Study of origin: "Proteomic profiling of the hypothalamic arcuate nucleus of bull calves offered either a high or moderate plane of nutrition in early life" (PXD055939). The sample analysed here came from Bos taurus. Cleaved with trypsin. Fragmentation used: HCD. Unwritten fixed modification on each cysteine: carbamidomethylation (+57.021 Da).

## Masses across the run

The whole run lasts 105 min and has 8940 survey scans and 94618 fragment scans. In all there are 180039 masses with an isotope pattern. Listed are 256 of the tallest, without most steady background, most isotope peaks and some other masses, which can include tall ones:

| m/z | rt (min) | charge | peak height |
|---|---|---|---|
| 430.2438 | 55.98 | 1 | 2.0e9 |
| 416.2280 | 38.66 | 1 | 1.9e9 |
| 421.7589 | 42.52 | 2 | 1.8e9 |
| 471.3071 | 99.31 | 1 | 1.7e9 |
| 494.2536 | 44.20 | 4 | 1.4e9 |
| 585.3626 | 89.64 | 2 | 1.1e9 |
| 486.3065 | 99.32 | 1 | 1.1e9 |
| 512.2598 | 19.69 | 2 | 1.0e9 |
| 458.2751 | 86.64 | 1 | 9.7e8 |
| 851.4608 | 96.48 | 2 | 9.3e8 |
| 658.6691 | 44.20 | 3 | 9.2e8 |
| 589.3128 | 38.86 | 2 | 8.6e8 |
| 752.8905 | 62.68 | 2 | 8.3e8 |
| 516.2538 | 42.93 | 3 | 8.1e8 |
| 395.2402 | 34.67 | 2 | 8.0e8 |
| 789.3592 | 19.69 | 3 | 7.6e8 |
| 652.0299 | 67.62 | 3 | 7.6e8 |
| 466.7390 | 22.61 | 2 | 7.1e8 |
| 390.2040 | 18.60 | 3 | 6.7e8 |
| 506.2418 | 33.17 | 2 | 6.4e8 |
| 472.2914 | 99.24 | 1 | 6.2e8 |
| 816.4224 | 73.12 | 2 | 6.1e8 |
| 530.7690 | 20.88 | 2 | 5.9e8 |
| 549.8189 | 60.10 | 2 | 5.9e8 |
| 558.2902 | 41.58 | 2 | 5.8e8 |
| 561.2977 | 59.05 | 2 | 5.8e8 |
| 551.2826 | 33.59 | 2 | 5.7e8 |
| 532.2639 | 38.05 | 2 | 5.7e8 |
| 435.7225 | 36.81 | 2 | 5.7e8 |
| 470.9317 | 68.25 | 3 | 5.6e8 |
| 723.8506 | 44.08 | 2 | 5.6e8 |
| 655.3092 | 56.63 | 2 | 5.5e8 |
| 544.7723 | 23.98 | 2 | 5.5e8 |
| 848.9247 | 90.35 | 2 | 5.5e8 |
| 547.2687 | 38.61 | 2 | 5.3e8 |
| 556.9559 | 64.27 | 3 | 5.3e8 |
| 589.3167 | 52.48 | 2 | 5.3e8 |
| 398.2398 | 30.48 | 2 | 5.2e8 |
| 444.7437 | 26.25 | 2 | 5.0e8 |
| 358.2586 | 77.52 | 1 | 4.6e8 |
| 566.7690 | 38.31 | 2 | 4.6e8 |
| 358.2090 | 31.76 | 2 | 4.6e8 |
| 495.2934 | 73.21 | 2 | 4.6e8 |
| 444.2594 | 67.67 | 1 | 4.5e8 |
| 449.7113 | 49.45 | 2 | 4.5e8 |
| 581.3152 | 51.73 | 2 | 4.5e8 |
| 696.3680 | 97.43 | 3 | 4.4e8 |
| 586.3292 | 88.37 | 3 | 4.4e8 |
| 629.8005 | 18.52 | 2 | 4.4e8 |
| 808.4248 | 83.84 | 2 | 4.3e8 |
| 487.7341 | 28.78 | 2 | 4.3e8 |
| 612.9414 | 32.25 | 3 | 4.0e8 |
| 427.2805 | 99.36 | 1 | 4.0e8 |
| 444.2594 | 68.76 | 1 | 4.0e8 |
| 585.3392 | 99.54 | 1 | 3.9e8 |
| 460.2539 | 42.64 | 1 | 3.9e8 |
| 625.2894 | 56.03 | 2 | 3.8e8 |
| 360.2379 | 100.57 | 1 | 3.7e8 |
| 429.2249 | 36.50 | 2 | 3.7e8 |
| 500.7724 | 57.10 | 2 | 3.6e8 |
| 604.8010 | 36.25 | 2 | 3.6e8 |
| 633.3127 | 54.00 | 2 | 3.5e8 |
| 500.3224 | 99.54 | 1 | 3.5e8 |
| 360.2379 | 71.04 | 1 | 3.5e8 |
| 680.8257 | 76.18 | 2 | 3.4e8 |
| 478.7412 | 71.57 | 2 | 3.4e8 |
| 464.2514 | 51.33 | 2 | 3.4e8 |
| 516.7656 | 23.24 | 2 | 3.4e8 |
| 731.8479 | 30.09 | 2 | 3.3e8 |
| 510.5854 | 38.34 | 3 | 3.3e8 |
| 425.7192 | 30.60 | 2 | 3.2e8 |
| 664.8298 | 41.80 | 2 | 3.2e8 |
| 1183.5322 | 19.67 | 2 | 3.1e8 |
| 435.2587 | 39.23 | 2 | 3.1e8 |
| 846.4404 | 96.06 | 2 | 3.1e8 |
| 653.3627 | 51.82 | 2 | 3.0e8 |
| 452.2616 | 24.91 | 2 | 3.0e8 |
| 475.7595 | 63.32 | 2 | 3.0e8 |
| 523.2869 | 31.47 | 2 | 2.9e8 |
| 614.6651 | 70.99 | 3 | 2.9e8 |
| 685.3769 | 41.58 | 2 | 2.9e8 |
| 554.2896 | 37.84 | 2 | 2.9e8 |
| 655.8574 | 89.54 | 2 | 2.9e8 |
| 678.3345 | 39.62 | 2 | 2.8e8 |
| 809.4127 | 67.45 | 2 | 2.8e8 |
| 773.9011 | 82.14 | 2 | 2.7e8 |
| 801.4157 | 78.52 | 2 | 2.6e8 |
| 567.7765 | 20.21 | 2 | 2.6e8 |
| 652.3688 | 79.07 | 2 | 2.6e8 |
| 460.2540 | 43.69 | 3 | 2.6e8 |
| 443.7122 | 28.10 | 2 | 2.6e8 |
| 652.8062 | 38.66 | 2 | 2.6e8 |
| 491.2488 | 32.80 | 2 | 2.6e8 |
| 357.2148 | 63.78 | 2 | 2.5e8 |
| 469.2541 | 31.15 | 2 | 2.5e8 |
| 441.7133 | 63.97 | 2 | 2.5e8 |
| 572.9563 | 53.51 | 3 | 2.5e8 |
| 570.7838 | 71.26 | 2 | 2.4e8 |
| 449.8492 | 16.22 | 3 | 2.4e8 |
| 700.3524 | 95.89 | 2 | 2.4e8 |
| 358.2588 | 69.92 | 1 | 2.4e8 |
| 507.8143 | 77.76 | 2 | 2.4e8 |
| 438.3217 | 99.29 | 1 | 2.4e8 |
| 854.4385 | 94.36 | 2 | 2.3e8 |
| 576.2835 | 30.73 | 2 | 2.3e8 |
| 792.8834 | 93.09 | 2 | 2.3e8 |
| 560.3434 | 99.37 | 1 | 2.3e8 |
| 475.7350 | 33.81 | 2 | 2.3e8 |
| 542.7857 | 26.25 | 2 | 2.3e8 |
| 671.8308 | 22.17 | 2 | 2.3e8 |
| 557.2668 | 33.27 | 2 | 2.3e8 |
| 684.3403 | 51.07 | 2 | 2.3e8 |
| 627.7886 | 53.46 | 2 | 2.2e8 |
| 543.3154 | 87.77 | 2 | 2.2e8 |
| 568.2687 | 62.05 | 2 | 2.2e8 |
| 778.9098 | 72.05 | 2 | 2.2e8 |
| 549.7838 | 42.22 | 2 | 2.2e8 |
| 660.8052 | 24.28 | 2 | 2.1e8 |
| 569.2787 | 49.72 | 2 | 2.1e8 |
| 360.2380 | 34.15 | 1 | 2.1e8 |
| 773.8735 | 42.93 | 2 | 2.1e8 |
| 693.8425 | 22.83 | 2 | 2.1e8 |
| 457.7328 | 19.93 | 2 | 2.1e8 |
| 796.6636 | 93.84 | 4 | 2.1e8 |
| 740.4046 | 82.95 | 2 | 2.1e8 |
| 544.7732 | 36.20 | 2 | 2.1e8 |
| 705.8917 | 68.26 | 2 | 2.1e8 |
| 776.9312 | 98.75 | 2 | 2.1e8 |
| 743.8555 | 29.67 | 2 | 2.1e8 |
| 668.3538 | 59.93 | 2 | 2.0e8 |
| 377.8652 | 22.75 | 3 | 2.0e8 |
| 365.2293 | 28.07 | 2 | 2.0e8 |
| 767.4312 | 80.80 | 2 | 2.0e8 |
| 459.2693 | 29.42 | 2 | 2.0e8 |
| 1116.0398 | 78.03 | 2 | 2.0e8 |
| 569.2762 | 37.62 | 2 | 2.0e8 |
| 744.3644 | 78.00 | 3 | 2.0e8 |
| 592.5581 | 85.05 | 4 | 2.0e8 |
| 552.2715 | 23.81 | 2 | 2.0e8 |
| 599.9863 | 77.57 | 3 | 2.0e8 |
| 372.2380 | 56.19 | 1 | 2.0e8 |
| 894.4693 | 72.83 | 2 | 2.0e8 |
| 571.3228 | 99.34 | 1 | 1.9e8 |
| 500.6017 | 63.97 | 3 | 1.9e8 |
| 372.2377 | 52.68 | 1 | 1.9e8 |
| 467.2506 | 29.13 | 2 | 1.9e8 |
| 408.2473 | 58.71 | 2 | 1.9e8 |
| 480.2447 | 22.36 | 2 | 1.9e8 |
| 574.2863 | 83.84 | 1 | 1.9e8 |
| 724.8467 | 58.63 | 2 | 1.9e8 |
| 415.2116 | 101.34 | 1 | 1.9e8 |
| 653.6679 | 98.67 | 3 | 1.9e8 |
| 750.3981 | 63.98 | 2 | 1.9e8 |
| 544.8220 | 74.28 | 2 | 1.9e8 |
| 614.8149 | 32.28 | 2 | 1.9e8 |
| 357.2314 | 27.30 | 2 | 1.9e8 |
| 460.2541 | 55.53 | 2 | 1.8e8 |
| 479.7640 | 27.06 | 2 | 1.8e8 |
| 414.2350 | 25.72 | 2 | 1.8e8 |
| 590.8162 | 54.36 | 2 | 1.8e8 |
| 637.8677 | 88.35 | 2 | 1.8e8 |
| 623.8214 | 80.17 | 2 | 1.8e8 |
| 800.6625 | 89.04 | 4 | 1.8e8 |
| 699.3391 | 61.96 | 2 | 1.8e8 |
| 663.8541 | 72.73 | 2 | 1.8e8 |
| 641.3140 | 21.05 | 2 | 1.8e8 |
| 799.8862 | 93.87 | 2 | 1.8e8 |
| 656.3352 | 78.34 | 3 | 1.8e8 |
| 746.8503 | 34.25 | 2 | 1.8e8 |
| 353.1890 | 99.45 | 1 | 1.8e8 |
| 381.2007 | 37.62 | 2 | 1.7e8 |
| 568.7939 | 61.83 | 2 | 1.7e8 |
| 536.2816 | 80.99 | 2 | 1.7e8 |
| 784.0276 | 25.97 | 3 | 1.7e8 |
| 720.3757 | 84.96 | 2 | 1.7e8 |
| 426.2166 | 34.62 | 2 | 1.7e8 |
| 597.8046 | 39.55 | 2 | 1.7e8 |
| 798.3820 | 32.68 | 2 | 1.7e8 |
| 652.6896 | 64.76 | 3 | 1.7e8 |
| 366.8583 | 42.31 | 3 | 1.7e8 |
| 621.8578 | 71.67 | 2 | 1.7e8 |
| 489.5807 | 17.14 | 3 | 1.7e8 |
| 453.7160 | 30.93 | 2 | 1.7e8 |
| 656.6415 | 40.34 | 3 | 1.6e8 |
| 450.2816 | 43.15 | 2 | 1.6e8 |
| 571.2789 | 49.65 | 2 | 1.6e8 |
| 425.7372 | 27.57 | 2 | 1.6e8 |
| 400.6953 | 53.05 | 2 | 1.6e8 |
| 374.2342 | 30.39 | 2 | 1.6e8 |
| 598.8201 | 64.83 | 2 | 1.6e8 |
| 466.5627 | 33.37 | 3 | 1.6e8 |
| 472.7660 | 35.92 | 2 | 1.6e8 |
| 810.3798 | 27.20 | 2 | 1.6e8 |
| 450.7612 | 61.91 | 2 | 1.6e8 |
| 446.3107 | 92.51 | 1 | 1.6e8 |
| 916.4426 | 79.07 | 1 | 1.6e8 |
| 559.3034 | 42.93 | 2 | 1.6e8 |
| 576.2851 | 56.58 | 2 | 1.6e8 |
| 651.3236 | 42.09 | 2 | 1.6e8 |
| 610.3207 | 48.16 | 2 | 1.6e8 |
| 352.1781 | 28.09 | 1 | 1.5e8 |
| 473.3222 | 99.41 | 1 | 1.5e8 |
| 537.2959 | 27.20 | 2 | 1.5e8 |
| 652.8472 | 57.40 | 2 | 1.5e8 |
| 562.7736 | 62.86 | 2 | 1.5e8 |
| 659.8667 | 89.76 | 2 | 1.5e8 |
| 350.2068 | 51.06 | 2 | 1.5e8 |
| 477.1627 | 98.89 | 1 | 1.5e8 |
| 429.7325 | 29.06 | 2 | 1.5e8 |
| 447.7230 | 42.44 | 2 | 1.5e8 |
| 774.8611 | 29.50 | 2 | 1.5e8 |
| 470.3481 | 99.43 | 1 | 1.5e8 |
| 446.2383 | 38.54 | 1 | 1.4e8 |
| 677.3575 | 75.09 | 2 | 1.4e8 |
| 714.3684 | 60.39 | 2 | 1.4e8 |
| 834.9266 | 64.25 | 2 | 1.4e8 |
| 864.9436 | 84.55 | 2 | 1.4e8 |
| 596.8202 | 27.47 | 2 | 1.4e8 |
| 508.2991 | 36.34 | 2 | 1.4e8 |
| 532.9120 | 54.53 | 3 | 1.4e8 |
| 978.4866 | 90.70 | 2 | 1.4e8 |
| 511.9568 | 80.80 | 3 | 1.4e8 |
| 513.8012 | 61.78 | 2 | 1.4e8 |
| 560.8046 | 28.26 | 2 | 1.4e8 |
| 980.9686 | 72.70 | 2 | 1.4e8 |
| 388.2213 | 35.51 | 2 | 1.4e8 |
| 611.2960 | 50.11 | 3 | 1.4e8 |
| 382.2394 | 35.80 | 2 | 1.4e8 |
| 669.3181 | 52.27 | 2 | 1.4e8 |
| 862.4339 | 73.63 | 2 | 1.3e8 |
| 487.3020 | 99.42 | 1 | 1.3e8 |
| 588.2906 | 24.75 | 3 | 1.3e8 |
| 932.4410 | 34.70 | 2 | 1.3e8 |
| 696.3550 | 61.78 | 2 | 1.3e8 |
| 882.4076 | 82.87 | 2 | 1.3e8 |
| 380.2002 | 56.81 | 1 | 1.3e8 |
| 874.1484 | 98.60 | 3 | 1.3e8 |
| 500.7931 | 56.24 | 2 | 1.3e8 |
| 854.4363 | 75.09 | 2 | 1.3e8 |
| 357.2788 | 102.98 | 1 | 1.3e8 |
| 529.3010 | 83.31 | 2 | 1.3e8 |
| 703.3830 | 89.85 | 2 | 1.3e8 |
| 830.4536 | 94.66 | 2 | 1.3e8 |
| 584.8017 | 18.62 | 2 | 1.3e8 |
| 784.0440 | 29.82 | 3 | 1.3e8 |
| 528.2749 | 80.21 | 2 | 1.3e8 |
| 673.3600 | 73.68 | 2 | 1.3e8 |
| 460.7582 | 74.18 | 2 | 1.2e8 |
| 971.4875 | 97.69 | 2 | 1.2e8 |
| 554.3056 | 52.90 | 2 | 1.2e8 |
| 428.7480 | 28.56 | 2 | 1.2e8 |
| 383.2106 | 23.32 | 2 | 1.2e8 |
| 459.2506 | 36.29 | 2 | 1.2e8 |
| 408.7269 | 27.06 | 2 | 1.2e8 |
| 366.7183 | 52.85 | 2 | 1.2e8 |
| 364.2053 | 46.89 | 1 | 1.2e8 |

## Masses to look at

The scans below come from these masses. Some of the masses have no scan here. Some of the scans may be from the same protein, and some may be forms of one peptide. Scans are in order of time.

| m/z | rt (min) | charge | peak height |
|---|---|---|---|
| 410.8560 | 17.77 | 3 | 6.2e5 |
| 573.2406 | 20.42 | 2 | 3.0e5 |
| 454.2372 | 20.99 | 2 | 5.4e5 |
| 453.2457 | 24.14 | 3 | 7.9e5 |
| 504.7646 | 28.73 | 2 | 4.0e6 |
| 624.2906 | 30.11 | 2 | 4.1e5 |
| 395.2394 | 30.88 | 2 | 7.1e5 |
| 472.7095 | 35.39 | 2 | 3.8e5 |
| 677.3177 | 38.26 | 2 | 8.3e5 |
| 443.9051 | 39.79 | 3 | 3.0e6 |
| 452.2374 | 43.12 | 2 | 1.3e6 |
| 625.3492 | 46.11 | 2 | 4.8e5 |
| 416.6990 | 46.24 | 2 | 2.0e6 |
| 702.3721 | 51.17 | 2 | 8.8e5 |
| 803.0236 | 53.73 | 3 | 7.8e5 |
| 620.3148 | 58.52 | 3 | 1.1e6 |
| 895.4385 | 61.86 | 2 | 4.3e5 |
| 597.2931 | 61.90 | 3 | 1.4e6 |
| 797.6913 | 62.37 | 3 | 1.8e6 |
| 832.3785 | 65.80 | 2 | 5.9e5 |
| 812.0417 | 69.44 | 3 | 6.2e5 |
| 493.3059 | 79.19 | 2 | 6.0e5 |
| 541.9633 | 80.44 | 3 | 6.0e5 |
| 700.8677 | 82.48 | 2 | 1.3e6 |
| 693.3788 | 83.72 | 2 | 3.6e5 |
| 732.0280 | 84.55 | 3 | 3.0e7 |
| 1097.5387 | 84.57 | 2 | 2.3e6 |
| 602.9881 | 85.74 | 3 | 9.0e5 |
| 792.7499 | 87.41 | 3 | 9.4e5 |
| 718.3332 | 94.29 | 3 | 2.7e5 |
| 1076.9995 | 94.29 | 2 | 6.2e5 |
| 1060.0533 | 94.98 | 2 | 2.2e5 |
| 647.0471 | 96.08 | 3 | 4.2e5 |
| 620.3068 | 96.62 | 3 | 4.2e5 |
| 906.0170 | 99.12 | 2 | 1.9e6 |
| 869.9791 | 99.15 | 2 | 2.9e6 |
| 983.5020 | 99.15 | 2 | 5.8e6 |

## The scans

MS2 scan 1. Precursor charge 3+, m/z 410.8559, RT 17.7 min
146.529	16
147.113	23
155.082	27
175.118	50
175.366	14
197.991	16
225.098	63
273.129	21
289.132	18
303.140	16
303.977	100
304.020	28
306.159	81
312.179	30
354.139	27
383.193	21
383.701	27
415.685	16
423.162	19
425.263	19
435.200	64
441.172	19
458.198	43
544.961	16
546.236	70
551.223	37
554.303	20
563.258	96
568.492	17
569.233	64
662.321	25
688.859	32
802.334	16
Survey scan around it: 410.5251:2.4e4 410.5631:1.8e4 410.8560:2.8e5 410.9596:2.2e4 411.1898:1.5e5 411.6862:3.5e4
Ions assigned: {"y1": 175.12, "y2": 306.16, "y3": 435.20, "y4": 563.26, "y5": 662.32, "b2": 225.10, "b3": 354.14, "b4": 441.17, "b5": 569.23, "y2-NH3": 289.13, "y4-NH3": 546.24, "y4-H2O²⁺": 273.13, "b4-H2O": 423.16, "b5-H2O": 551.22}
Best candidate: SHESQVQEMR (prob. 99%)

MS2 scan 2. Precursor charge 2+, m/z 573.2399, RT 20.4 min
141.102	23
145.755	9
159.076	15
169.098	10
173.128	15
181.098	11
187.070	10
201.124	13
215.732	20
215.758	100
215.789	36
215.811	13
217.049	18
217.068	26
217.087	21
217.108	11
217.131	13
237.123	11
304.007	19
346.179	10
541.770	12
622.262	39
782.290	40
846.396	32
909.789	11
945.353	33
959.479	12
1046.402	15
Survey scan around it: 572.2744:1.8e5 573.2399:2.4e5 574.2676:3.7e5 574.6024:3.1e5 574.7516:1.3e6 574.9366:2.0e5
Ions assigned: {"y5": 622.26, "y6": 782.29, "y7": 945.35, "y8": 1046.40, "b2": 201.12, "b3-H2O": 346.18, "a2": 173.13}
Best candidate: VTYCSAECR (prob. 99%)

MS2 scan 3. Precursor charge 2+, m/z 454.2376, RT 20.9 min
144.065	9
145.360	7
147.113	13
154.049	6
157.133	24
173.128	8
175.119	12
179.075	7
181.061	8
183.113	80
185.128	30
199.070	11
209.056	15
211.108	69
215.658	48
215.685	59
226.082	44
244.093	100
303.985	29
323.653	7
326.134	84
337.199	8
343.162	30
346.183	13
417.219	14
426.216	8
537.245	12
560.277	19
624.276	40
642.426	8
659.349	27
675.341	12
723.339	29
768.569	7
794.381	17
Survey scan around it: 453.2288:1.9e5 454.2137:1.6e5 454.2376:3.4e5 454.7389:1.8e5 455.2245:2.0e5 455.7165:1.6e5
Ions assigned: {"y1": 175.12, "y5": 537.25, "y6": 624.28, "y7": 723.34, "y8": 794.38, "b2": 185.13, "y6-CH4SO": 560.28, "y7-CH4SO": 659.35, "a2": 157.13}
Best candidate: LAVSSM(ox)GAR (prob. 99%)

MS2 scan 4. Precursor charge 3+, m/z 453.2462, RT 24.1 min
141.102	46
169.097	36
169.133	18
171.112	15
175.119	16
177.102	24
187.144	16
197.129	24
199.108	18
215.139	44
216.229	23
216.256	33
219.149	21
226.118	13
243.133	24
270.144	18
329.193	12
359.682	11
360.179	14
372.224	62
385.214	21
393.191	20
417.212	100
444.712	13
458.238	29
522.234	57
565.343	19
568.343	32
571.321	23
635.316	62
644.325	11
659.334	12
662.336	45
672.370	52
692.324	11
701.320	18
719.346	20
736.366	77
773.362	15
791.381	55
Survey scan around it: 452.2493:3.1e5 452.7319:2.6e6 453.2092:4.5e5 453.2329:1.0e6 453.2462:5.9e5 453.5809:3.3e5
Ions assigned: {"y3": 372.22, "y5": 568.34, "b7": 719.35, "b7²⁺": 360.18, "b8-NH3": 773.36}
Best candidate: LHQGPDAAPVPQK (prob. 40%)

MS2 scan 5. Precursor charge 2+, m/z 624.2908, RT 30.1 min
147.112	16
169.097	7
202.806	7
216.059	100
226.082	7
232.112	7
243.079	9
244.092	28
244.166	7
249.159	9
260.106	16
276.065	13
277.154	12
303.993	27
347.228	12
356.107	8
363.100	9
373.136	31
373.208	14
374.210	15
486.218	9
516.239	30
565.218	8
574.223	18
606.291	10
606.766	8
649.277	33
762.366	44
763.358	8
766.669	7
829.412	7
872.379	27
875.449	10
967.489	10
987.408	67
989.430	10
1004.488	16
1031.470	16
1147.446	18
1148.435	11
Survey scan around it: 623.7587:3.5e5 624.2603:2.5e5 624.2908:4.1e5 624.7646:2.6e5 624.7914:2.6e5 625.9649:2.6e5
Ions assigned: {"y1": 147.11, "y6": 649.28, "y7": 762.37, "y8": 875.45, "y9": 1004.49, "b2": 244.09, "b3": 373.14, "b4": 486.22, "b2-H2O": 226.08, "b3-NH3": 356.11}
Best candidate: DQEILGENDSK (prob. 99%)

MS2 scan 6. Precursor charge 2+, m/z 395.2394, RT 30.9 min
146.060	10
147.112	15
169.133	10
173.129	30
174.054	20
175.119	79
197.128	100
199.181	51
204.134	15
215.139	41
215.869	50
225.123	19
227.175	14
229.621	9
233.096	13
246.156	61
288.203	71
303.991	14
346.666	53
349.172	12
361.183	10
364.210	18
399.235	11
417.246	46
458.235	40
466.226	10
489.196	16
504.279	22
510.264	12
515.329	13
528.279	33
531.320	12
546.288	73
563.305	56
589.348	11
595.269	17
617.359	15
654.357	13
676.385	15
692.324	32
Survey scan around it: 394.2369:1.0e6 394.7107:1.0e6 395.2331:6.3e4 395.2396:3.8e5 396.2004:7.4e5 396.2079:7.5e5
Ions assigned: {"y1": 147.11, "y3": 349.17, "y5": 563.31, "y6": 676.39, "b2": 227.18, "a2": 199.18}
Best candidate: IILTSDK (prob. 55%)

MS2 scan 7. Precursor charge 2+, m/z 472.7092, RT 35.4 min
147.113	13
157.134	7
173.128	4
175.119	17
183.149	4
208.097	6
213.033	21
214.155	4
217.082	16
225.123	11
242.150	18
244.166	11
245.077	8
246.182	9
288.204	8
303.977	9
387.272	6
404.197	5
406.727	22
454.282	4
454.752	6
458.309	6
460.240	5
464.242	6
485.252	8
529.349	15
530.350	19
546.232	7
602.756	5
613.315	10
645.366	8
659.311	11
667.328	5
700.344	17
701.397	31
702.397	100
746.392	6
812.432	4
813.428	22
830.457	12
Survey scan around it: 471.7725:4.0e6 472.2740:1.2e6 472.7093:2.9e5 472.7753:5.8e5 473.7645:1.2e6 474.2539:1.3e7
Ions assigned: {"y1": 175.12, "y3": 485.25, "y4": 613.32, "y5": 700.34, "b2": 245.08, "a2": 217.08}
Best candidate: DESQYFR (prob. 90%)

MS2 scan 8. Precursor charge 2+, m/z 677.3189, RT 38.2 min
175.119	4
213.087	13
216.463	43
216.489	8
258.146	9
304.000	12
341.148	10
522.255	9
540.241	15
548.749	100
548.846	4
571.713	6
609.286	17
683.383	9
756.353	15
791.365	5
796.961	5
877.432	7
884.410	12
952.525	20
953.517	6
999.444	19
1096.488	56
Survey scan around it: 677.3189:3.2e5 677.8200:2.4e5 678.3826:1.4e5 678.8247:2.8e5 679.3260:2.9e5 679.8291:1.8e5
Ions assigned: {"y6": 522.26, "y7": 609.29, "y8": 756.35, "y9": 884.41, "y10": 999.44, "y11": 1096.49, "y11²⁺": 548.75, "b3": 258.15, "y11-NH3²⁺": 540.24, "internal PD": 213.09, "internal PDQ": 341.15}
Best candidate: SGIPDQFSGSSSGK (prob. 90%)

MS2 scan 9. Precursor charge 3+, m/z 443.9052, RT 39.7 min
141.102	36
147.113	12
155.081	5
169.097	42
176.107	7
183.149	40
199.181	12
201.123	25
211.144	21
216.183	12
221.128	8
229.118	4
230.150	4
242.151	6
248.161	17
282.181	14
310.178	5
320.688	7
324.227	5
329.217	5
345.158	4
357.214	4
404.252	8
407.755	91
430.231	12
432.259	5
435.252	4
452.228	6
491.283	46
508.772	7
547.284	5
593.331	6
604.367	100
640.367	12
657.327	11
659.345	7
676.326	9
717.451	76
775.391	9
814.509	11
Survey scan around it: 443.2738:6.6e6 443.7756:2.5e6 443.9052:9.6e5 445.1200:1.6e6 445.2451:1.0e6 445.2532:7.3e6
Ions assigned: {"y1": 147.11, "y3": 432.26, "y4": 547.28, "y5": 676.33, "y6": 775.39, "y7²⁺": 452.23, "y8²⁺": 508.77}
Best candidate: EALLQVEDERK (prob. 90%)
Probable co-eluting peptide: APIISGVTK (2+), giving b2 169.10, y2 248.16, b3 282.18, y4 404.25, y5 491.28, y6 604.37, y7 717.45, y8 814.51

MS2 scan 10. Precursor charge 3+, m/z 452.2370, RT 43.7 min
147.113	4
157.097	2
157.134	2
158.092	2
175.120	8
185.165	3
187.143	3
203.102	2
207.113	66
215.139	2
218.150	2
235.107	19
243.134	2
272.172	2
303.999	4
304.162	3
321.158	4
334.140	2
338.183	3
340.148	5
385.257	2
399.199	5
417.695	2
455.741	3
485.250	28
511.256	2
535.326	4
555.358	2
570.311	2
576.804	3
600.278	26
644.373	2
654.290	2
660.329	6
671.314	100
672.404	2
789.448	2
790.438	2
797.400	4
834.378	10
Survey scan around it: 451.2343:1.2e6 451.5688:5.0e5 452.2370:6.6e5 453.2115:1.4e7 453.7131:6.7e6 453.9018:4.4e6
Ions assigned: {"y1": 175.12, "y2": 304.16, "y5": 660.33, "y6": 797.40, "y6²⁺": 399.20, "y7²⁺": 455.74, "y9²⁺": 576.80, "b2": 203.10, "y1-NH3": 158.09, "y8-H2O²⁺": 511.26}
Best candidate: TTLEIHNIEER (prob. 90%)
Probable co-eluting peptide: AYADFYR (2+), giving b2 235.11, y2 338.18, y3 485.25, y4 600.28, y5 671.31, y6 834.38

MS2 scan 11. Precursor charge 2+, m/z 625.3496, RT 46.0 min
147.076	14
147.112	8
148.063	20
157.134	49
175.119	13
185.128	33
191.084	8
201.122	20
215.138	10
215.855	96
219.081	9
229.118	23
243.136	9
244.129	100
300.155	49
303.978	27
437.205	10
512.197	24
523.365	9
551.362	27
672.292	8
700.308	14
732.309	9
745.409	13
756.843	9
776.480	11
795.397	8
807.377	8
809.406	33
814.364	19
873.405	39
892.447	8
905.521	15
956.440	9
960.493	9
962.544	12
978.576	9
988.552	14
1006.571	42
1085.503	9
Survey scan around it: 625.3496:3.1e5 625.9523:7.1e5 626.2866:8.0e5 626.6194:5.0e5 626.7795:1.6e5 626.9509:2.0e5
Ions assigned: {"y1": 147.08, "y2": 244.13, "b5": 551.36, "b7": 776.48, "b8": 905.52, "b9": 1006.57, "y7-NH3": 795.40, "y8-NH3": 892.45, "b9-H2O": 988.55, "a9": 978.58}
Best candidate: LRAPLPQETPQ (prob. 99%)

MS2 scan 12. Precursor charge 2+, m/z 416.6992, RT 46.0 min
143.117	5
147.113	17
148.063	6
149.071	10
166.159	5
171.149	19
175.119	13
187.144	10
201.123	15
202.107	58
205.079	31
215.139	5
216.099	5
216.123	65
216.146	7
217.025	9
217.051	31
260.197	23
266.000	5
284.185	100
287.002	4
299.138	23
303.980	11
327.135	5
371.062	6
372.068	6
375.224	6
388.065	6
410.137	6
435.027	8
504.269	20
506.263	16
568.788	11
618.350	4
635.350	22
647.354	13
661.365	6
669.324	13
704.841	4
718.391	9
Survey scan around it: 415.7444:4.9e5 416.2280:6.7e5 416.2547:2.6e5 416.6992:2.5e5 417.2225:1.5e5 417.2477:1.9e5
Ions assigned: no ion series assigned
Best candidate: not identified

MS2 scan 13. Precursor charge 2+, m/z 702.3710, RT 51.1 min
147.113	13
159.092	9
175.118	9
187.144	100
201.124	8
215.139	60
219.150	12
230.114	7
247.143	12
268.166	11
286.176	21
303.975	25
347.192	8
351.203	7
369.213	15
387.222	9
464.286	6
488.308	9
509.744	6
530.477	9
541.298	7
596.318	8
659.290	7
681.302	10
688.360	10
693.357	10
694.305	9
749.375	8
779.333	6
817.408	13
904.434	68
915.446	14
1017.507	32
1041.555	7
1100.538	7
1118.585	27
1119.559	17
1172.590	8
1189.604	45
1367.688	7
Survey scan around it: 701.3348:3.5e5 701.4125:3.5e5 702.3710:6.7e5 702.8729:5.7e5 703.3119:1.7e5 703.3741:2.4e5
Ions assigned: {"y1": 147.11, "y3": 347.19, "y6": 688.36, "y7": 817.41, "y8": 904.43, "y9": 1017.51, "y11": 1189.60, "b2": 215.14, "b3": 286.18, "b4": 387.22, "y2-NH3": 201.12, "y11-NH3": 1172.59, "b3-H2O": 268.17, "b4-H2O": 369.21, "a2": 187.14, "precursor-H2O²⁺": 693.36}
Best candidate: TLATLSENNLEAK (prob. 99%)

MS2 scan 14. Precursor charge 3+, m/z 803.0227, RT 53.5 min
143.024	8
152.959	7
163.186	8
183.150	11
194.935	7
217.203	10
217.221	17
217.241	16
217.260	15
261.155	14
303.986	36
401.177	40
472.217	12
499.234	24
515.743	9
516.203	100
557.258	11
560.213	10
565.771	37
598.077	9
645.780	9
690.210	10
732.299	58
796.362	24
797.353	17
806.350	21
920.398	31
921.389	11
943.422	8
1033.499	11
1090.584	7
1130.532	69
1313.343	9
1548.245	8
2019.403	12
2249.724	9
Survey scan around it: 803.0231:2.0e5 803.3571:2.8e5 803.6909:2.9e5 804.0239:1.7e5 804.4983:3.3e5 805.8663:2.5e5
Ions assigned: {"y2": 261.16, "y7": 806.35, "y8": 920.40, "y9": 1033.50, "y10": 1130.53, "y10²⁺": 565.77, "y11²⁺": 645.78, "b4": 499.23, "b7": 796.36, "b8": 943.42, "b8²⁺": 472.22, "b9²⁺": 515.74, "y10-NH3²⁺": 557.26, "precursor-NH3³⁺": 797.35}
Best candidate: THIM(ox)PAEFSSCPLNSDEDVNK (prob. 99%)

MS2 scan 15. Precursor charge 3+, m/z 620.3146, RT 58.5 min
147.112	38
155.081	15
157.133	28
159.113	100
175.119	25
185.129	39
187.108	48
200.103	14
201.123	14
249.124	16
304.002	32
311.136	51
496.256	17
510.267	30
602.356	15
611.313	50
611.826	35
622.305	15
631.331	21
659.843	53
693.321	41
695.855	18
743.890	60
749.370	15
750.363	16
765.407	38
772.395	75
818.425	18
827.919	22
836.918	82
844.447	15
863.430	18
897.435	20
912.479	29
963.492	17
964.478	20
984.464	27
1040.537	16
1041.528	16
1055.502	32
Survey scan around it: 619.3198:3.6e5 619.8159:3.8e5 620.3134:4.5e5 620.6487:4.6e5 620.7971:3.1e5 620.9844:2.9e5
Ions assigned: {"y1": 175.12, "y8²⁺": 510.27, "y10²⁺": 631.33, "y11²⁺": 659.84, "y13²⁺": 743.89, "y14²⁺": 772.40, "y15²⁺": 836.92, "b2": 187.11, "y15-H2O²⁺": 827.92, "a2": 159.11, "internal GP": 155.08}
Best candidate: SVEGPAGLEPGLEEYRR (prob. 90%)

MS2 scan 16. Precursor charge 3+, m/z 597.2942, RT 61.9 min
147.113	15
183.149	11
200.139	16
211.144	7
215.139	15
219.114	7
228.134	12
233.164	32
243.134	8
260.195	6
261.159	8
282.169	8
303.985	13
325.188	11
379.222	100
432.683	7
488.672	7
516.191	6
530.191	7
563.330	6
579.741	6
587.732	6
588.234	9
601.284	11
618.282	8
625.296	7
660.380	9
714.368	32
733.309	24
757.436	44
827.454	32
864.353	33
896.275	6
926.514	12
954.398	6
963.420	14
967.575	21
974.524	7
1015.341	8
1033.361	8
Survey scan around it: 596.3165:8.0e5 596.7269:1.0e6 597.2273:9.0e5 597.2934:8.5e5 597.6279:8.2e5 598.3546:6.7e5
Ions assigned: {"y1": 147.11, "y2": 261.16, "y5": 618.28, "y6": 733.31, "y7": 864.35, "y7²⁺": 432.68, "y8": 963.42, "b5": 601.28, "b6": 714.37, "b7": 827.45, "b8": 926.51}
Best candidate: KLEDDILVMDDQNNK (prob. 99%)
Probable co-eluting peptide: NLPLPPPPPPR (2+), giving b2 228.13, b3 325.19, y5 563.33, y6 660.38, y7 757.44, y9 967.58

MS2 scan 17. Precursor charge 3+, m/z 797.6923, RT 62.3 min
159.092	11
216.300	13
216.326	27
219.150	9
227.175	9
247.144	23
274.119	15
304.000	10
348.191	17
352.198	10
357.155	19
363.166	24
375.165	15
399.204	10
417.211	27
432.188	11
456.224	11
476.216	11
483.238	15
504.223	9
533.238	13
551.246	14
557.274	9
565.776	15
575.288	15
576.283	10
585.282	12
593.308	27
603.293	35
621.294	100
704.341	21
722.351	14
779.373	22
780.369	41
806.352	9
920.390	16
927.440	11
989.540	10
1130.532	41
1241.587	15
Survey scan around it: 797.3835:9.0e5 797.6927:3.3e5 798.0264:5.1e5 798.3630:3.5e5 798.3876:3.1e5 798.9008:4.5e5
Against scan 14, the neutral mass is about 15.99 Da lighter. Recurring here: that scan's y7, y8 and y10. Shifted by that mass: scan 14's b4 to 483.24, b7 to 780.37, b8 to 927.44.
Ions assigned: {"y7": 806.35, "y8": 920.39, "y10": 1130.53, "b3": 352.20, "b4": 483.24, "b7": 780.37, "b8": 927.44}
Best candidate: THIMPAEFSSCPLNSDEDVNK (prob. 90%)

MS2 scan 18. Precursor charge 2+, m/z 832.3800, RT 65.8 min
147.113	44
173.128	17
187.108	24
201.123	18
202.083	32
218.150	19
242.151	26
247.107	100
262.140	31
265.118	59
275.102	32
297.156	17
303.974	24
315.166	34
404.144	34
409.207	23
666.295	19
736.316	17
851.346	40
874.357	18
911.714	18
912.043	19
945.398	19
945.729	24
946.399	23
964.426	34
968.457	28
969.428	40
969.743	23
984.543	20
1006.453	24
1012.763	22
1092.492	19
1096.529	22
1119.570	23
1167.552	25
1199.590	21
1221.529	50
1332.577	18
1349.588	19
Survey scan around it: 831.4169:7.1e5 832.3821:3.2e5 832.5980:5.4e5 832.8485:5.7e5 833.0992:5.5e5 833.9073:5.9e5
Ions assigned: {"y1": 147.11, "y2": 218.15, "y6": 736.32, "y7": 851.35, "y8": 964.43, "y9": 1092.49, "y10": 1221.53, "y11": 1349.59, "b2": 202.08, "b3": 315.17, "y2-NH3": 201.12, "y11-H2O²⁺": 666.30, "b3-H2O": 297.16}
Best candidate: NSLQEQLDEEMEAK (prob. 99%)

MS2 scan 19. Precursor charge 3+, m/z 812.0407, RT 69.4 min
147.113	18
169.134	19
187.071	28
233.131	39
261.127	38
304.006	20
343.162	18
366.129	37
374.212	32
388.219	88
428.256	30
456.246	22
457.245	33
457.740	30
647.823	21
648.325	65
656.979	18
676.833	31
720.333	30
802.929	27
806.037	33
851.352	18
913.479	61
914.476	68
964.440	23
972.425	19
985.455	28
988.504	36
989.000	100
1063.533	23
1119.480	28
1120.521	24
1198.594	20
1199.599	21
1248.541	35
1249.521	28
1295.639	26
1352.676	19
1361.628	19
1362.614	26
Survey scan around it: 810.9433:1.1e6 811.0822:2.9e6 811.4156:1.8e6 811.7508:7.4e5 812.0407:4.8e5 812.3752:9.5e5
Relative to scan 18, the neutral mass is about 770.35 Da heavier. Shared peaks include that scan's y1, y7 and y8. Moved by the same mass: that scan's b2 to 972.43 (b8 here).
Ions assigned: {"y1": 147.11, "y7": 851.35, "y8": 964.44, "b8": 972.43, "precursor-H2O³⁺": 806.04}
Best candidate: QLEDERNSLQEQLDEEMEAK (prob. 60%)

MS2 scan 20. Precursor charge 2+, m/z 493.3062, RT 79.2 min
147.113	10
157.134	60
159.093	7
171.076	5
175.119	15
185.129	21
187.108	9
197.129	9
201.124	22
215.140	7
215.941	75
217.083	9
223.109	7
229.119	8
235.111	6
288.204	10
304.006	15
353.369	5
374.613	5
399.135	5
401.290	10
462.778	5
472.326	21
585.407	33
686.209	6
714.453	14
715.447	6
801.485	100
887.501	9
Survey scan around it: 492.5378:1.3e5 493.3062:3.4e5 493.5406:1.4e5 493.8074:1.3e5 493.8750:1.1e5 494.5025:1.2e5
Ions assigned: {"y1": 175.12, "y2": 288.20, "y3": 401.29, "y4": 472.33, "y5": 585.41, "y6": 714.45, "y7": 801.49, "b2": 185.13, "a2": 157.13, "internal LS": 201.12, "internal SE": 217.08}
Best candidate: ALSELALLR (prob. 99%)

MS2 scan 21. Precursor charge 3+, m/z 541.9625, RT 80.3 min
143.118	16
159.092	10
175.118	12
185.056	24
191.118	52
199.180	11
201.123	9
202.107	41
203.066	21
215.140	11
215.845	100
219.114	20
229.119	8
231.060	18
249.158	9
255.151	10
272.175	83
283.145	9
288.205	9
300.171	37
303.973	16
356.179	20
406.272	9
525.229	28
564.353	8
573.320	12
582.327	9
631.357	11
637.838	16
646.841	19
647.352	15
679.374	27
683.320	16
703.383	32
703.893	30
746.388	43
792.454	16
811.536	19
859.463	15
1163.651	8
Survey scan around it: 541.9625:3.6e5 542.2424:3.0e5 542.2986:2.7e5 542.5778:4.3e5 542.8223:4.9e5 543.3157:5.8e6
Ions assigned: {"y1": 175.12, "y2": 288.21, "y4": 564.35, "y5": 679.37, "y6": 792.45, "y9": 1163.65, "y9²⁺": 582.33, "y10²⁺": 646.84, "y11²⁺": 703.38, "b2": 219.11, "y9-H2O²⁺": 573.32, "y10-H2O²⁺": 637.84, "a2": 191.12}
Best candidate: AFLEENKLDYIIR (prob. 99%)

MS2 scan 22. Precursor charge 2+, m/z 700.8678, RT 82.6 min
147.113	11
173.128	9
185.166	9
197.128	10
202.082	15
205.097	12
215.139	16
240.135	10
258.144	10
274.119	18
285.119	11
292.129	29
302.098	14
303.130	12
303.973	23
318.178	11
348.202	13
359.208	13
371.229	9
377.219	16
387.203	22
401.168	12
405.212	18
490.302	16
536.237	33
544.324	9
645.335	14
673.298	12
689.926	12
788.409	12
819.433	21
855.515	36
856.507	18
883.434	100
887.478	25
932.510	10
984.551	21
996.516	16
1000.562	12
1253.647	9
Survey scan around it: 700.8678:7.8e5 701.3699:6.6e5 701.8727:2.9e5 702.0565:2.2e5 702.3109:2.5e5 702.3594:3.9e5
Ions assigned: {"y1": 147.11, "y3": 318.18, "y7": 788.41, "y8": 887.48, "y9": 1000.56, "b3": 302.10, "b4": 401.17}
Best candidate: GDEVIVELVENGK (prob. 90%)

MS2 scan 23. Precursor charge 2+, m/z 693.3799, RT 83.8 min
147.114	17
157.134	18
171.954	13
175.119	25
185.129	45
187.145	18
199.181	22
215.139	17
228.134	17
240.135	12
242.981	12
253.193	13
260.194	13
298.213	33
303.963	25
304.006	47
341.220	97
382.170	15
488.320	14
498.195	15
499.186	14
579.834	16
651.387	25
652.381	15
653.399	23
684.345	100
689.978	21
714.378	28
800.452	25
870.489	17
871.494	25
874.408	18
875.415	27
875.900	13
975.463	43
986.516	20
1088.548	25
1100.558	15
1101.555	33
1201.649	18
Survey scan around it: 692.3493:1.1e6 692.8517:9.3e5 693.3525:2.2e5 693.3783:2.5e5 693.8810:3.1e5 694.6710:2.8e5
Ions assigned: {"y1": 147.11, "y3": 341.22, "y6": 714.38, "y7": 874.41, "y8": 975.46, "y9": 1088.55, "b2": 185.13, "b3": 298.21, "a2": 157.13}
Best candidate: IAILTCPFEPPK (prob. 90%)

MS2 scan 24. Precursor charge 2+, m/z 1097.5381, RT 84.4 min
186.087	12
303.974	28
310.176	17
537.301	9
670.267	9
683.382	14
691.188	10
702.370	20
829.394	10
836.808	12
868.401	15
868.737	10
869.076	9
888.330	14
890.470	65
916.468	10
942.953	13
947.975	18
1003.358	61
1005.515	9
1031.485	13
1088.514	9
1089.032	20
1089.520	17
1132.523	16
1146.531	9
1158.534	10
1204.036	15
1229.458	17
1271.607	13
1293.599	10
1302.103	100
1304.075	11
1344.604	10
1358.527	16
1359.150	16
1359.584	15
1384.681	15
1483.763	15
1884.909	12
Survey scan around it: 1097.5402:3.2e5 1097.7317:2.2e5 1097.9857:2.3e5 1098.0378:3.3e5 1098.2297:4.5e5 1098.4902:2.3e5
Ions assigned: {"y2": 310.18, "y4": 537.30, "y15²⁺": 890.47, "y16²⁺": 947.98, "b9": 1031.49, "b10": 1132.52, "b12": 1344.60, "b15²⁺": 829.39, "b17": 1884.91, "b17²⁺": 942.95, "precursor-H2O²⁺": 1088.51, "precursor-NH3²⁺": 1089.03}
Best candidate: SPDDPSRYITPDELANLYK (prob. 90%)

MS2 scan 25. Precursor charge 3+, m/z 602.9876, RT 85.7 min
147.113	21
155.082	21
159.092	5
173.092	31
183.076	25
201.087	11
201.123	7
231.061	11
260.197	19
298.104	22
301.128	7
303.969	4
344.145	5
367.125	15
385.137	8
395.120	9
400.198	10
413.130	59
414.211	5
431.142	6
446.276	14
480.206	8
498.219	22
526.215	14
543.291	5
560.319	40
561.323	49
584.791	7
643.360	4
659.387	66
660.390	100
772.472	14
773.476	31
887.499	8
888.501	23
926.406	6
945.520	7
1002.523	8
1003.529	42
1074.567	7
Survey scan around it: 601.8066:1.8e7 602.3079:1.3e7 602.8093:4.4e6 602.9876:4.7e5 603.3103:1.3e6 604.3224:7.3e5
Ions assigned: {"y1": 147.11, "y8": 945.52, "y12-H2O²⁺": 643.36}
Best candidate: LQDFASTVELLEEGKK (prob. 60%)
Probable co-eluting peptide: EADDIVNWLK (2+), giving b2 201.09, y2 260.20, b4 431.14, y3 446.28, y4 560.32, y5 659.39, y6 772.47, y7 887.50, y8 1002.52

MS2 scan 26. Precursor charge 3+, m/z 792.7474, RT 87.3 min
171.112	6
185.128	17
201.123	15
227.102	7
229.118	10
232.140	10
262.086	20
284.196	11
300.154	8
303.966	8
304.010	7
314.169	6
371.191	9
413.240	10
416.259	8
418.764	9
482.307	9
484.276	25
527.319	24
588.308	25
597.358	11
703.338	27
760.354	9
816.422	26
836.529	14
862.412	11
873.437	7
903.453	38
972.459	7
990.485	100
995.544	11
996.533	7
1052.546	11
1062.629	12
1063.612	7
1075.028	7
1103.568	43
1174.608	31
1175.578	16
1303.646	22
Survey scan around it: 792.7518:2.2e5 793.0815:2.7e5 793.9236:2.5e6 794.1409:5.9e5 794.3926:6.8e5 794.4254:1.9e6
Ions assigned: {"y5": 527.32, "y8": 836.53, "y8²⁺": 418.76, "y10": 1062.63, "y17²⁺": 995.54, "y4-NH3": 413.24}
Best candidate: EKEELIEEWQPEPLVPPVSK (prob. 60%)

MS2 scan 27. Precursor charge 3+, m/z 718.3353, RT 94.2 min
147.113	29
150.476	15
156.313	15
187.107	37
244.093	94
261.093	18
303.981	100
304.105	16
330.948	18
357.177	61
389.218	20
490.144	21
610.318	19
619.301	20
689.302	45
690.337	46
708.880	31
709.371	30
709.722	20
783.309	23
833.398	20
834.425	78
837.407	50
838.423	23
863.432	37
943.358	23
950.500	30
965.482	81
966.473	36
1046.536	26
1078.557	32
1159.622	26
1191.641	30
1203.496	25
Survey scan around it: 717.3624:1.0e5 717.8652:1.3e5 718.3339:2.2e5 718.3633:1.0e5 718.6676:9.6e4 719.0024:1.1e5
Ions assigned: {"y1": 147.11, "y5": 619.30, "y6": 690.34, "y7": 837.41, "y8": 950.50, "b7": 783.31, "b8": 943.36, "b10": 1203.50, "y9-NH3": 1046.54}
Best candidate: DPEDPTQCFLLFANQTEK (prob. 90%)

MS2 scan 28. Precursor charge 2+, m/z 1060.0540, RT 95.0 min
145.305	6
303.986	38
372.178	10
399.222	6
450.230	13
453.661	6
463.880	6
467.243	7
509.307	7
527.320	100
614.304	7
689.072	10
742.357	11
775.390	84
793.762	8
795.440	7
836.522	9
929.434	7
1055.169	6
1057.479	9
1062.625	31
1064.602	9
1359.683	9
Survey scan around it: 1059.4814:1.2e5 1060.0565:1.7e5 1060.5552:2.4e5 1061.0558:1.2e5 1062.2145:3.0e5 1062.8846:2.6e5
Ions assigned: {"y5": 527.32, "y8": 836.52, "y10": 1062.63, "b3": 372.18, "b5": 614.30, "b7": 929.43, "b8": 1057.48, "y5-H2O": 509.31, "b4-H2O": 467.24}
Best candidate: EELIEEWQPEPLVPPVSK (prob. 90%)

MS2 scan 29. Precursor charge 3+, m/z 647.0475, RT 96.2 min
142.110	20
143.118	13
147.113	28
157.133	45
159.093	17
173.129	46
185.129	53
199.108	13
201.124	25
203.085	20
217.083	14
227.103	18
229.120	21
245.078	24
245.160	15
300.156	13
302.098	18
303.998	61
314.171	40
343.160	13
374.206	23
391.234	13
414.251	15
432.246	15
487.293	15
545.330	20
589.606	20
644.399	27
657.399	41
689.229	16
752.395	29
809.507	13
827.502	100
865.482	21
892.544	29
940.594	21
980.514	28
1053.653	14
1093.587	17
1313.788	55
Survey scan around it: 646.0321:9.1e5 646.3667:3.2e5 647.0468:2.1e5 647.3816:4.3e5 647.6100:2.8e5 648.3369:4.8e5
Ions assigned: {"y1": 147.11, "y7": 827.50, "y7²⁺": 414.25, "y8": 940.59, "y9": 1053.65, "y11": 1313.79, "y11²⁺": 657.40, "b2": 185.13, "b3": 314.17, "a2": 157.13, "internal AEV": 300.16, "internal VNE": 343.16, "internal PYL": 374.21, "internal PYLL": 487.29}
Best candidate: IAEVGGVPYLLPLVNEKK (prob. 90%)

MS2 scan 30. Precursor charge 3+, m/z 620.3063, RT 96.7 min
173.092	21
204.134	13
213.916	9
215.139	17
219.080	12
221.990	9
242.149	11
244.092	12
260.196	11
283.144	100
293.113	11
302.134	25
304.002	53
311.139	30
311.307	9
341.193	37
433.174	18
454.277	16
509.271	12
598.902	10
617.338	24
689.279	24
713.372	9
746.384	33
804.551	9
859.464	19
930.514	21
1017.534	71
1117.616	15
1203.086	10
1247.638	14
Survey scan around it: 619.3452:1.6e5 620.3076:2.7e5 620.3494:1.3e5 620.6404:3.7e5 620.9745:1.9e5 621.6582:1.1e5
Ions assigned: {"y2": 204.13, "y3": 341.19, "y4": 454.28, "y5": 617.34, "y6": 746.38, "y7": 859.46, "y8": 930.51, "y9": 1017.53, "y9²⁺": 509.27, "y11": 1247.64, "b2": 311.14, "a2": 283.14, "internal TA": 173.09, "internal EY": 293.11, "internal TAE": 302.13, "internal TAEM": 433.17}
Best candidate: FYTAEMVSALEYLHGK (prob. 99%)

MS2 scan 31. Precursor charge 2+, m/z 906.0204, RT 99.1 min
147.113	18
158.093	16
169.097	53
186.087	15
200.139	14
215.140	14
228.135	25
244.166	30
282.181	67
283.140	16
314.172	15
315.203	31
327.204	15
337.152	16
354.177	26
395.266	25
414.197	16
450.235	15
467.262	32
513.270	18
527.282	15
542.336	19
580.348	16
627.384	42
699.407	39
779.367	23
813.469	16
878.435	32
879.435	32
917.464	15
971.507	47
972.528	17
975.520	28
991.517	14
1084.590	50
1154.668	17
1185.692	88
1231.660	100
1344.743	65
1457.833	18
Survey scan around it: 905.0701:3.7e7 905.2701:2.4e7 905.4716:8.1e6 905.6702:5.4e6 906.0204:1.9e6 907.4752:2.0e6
Against scan 29, the neutral mass is about 128.09 Da lighter. The peaks in common include scan 29's b3 and y1. Moved by the same mass: that scan's y7 to 699.41 (y6 here), y11 to 1185.69 (y10 here).
Ions assigned: {"y1": 147.11, "y6": 699.41, "y10": 1185.69, "b3": 314.17, "b6": 527.28}
Best candidate: IAEVGGVPYLLPLVNEK (prob. 90%)

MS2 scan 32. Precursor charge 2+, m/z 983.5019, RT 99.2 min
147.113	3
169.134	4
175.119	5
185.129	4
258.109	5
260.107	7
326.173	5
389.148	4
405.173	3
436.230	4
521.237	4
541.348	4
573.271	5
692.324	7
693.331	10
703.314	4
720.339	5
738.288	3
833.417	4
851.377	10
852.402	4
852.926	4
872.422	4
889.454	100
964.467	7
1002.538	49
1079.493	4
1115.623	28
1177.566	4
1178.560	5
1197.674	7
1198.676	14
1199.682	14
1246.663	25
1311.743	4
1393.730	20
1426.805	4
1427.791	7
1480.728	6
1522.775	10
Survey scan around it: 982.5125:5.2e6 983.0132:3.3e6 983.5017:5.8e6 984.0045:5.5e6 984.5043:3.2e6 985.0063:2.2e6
Ions assigned: {"y1": 175.12, "y3": 436.23, "y6": 693.33, "y8": 889.45, "y9": 1002.54, "y10": 1115.62, "y11": 1246.66, "y12": 1393.73, "y13": 1522.78, "b2": 185.13, "b5": 573.27, "b6": 720.34, "b7": 851.38, "b8": 964.47, "y8-NH3": 872.42, "b6-NH3": 703.31, "internal QE": 258.11, "internal MQ": 260.11, "internal MQE": 389.15}
Best candidate: LAMQEFMILPVGAENFR (prob. 99%)

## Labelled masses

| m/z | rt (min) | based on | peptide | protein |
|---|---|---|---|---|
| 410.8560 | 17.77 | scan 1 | SHESQVQEMR | MYH11 |
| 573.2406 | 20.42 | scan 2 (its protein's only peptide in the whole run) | VTYCSAECR | SMYD5 (rests on one peptide) |
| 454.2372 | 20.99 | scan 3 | LAVSSM(ox)GAR | PTPN9 |
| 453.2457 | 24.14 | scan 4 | LHQGPDAAPVPQK (only a guess) | WARS2, if the peptide is right |
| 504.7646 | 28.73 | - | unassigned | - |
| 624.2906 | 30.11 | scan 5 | DQEILGENDSK | CRYBG1 |
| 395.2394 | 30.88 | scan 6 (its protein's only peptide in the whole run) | IILTSDK (uncertain) | NT5C, if the peptide is right (rests on one peptide) |
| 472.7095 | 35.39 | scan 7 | DESQYFR | PREX1 |
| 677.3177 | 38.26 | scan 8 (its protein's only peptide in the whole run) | SGIPDQFSGSSSGK | Ig-like domain-containing protein (A0ABI0P604) (rests on one peptide) |
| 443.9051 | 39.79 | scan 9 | EALLQVEDERK | MYH11 |
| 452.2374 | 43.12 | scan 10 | TTLEIHNIEER | PTPN9 |
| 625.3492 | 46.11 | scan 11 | LRAPLPQETPQ | MYH11 |
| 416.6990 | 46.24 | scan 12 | unassigned | - |
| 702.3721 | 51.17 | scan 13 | TLATLSENNLEAK | MRPL46 |
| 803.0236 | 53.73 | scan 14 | THIM(ox)PAEFSSCPLNSDEDVNK | Ester hydrolase C11orf54 homolog (Q2HJH3) |
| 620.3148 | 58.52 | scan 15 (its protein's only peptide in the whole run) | SVEGPAGLEPGLEEYRR | FAM171A2 (rests on one peptide) |
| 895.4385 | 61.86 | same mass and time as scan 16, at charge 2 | KLEDDILVMDDQNNK | MYH11 |
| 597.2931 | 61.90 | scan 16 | KLEDDILVMDDQNNK | MYH11 |
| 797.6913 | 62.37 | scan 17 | THIMPAEFSSCPLNSDEDVNK | Ester hydrolase C11orf54 homolog (Q2HJH3) |
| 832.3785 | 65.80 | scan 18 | NSLQEQLDEEMEAK | MYH11 |
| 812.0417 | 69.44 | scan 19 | QLEDERNSLQEQLDEEMEAK (uncertain) | MYH11, if the peptide is right |
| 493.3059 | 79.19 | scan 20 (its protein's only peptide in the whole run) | ALSELALLR | SLC18A2 (rests on one peptide) |
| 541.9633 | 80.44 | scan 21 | AFLEENKLDYIIR | PPP5C |
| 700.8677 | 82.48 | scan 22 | GDEVIVELVENGK | MYH11 |
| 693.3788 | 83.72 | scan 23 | IAILTCPFEPPK | - |
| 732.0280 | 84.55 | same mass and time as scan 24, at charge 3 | SPDDPSRYITPDELANLYK | ENO1 |
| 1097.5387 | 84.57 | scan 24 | SPDDPSRYITPDELANLYK | ENO1 |
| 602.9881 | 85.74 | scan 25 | LQDFASTVELLEEGKK (uncertain) | MYH11, if the peptide is right |
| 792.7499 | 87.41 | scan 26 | EKEELIEEWQPEPLVPPVSK (uncertain) | SPTLC1, if the peptide is right |
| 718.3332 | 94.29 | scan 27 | DPEDPTQCFLLFANQTEK | CYB5R1 |
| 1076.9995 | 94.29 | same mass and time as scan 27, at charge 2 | DPEDPTQCFLLFANQTEK | CYB5R1 |
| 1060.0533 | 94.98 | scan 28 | EELIEEWQPEPLVPPVSK | SPTLC1 |
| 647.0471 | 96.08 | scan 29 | IAEVGGVPYLLPLVNEKK | Ester hydrolase C11orf54 homolog (Q2HJH3) |
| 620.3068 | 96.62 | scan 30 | FYTAEMVSALEYLHGK | PDPK1 |
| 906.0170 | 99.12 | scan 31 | IAEVGGVPYLLPLVNEK | Ester hydrolase C11orf54 homolog (Q2HJH3) |
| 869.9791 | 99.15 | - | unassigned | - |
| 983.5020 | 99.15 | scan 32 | LAMQEFMILPVGAENFR | ENO1 |

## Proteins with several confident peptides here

- Scans 1, 9, 11, 16, 18 and 22: 6 peptides of Myosin-11 (MYH11, A0A3Q1MG42). These scans cover residues 55-67, 989-1003, 1196-1205, 1353-1366, 1860-1870 and 1935-1945 of its 1945 residues. Scans 19 and 25 may belong here too.
- Scans 3 and 10: 2 peptides of protein-tyrosine-phosphatase (PTPN9, F1N6W1). These scans cover residues 477-487 and 525-533 of its 625 residues.
- Scans 14, 17, 29 and 31: 3 peptides of Ester hydrolase C11orf54 homolog (Q2HJH3). These scans cover residues 59-76 and 216-236 of its 315 residues.
- Scans 24 and 32: 2 peptides of Alpha-enolase (ENO1, Q9XSJ4). These scans cover residues 163-179 and 263-281 of its 434 residues.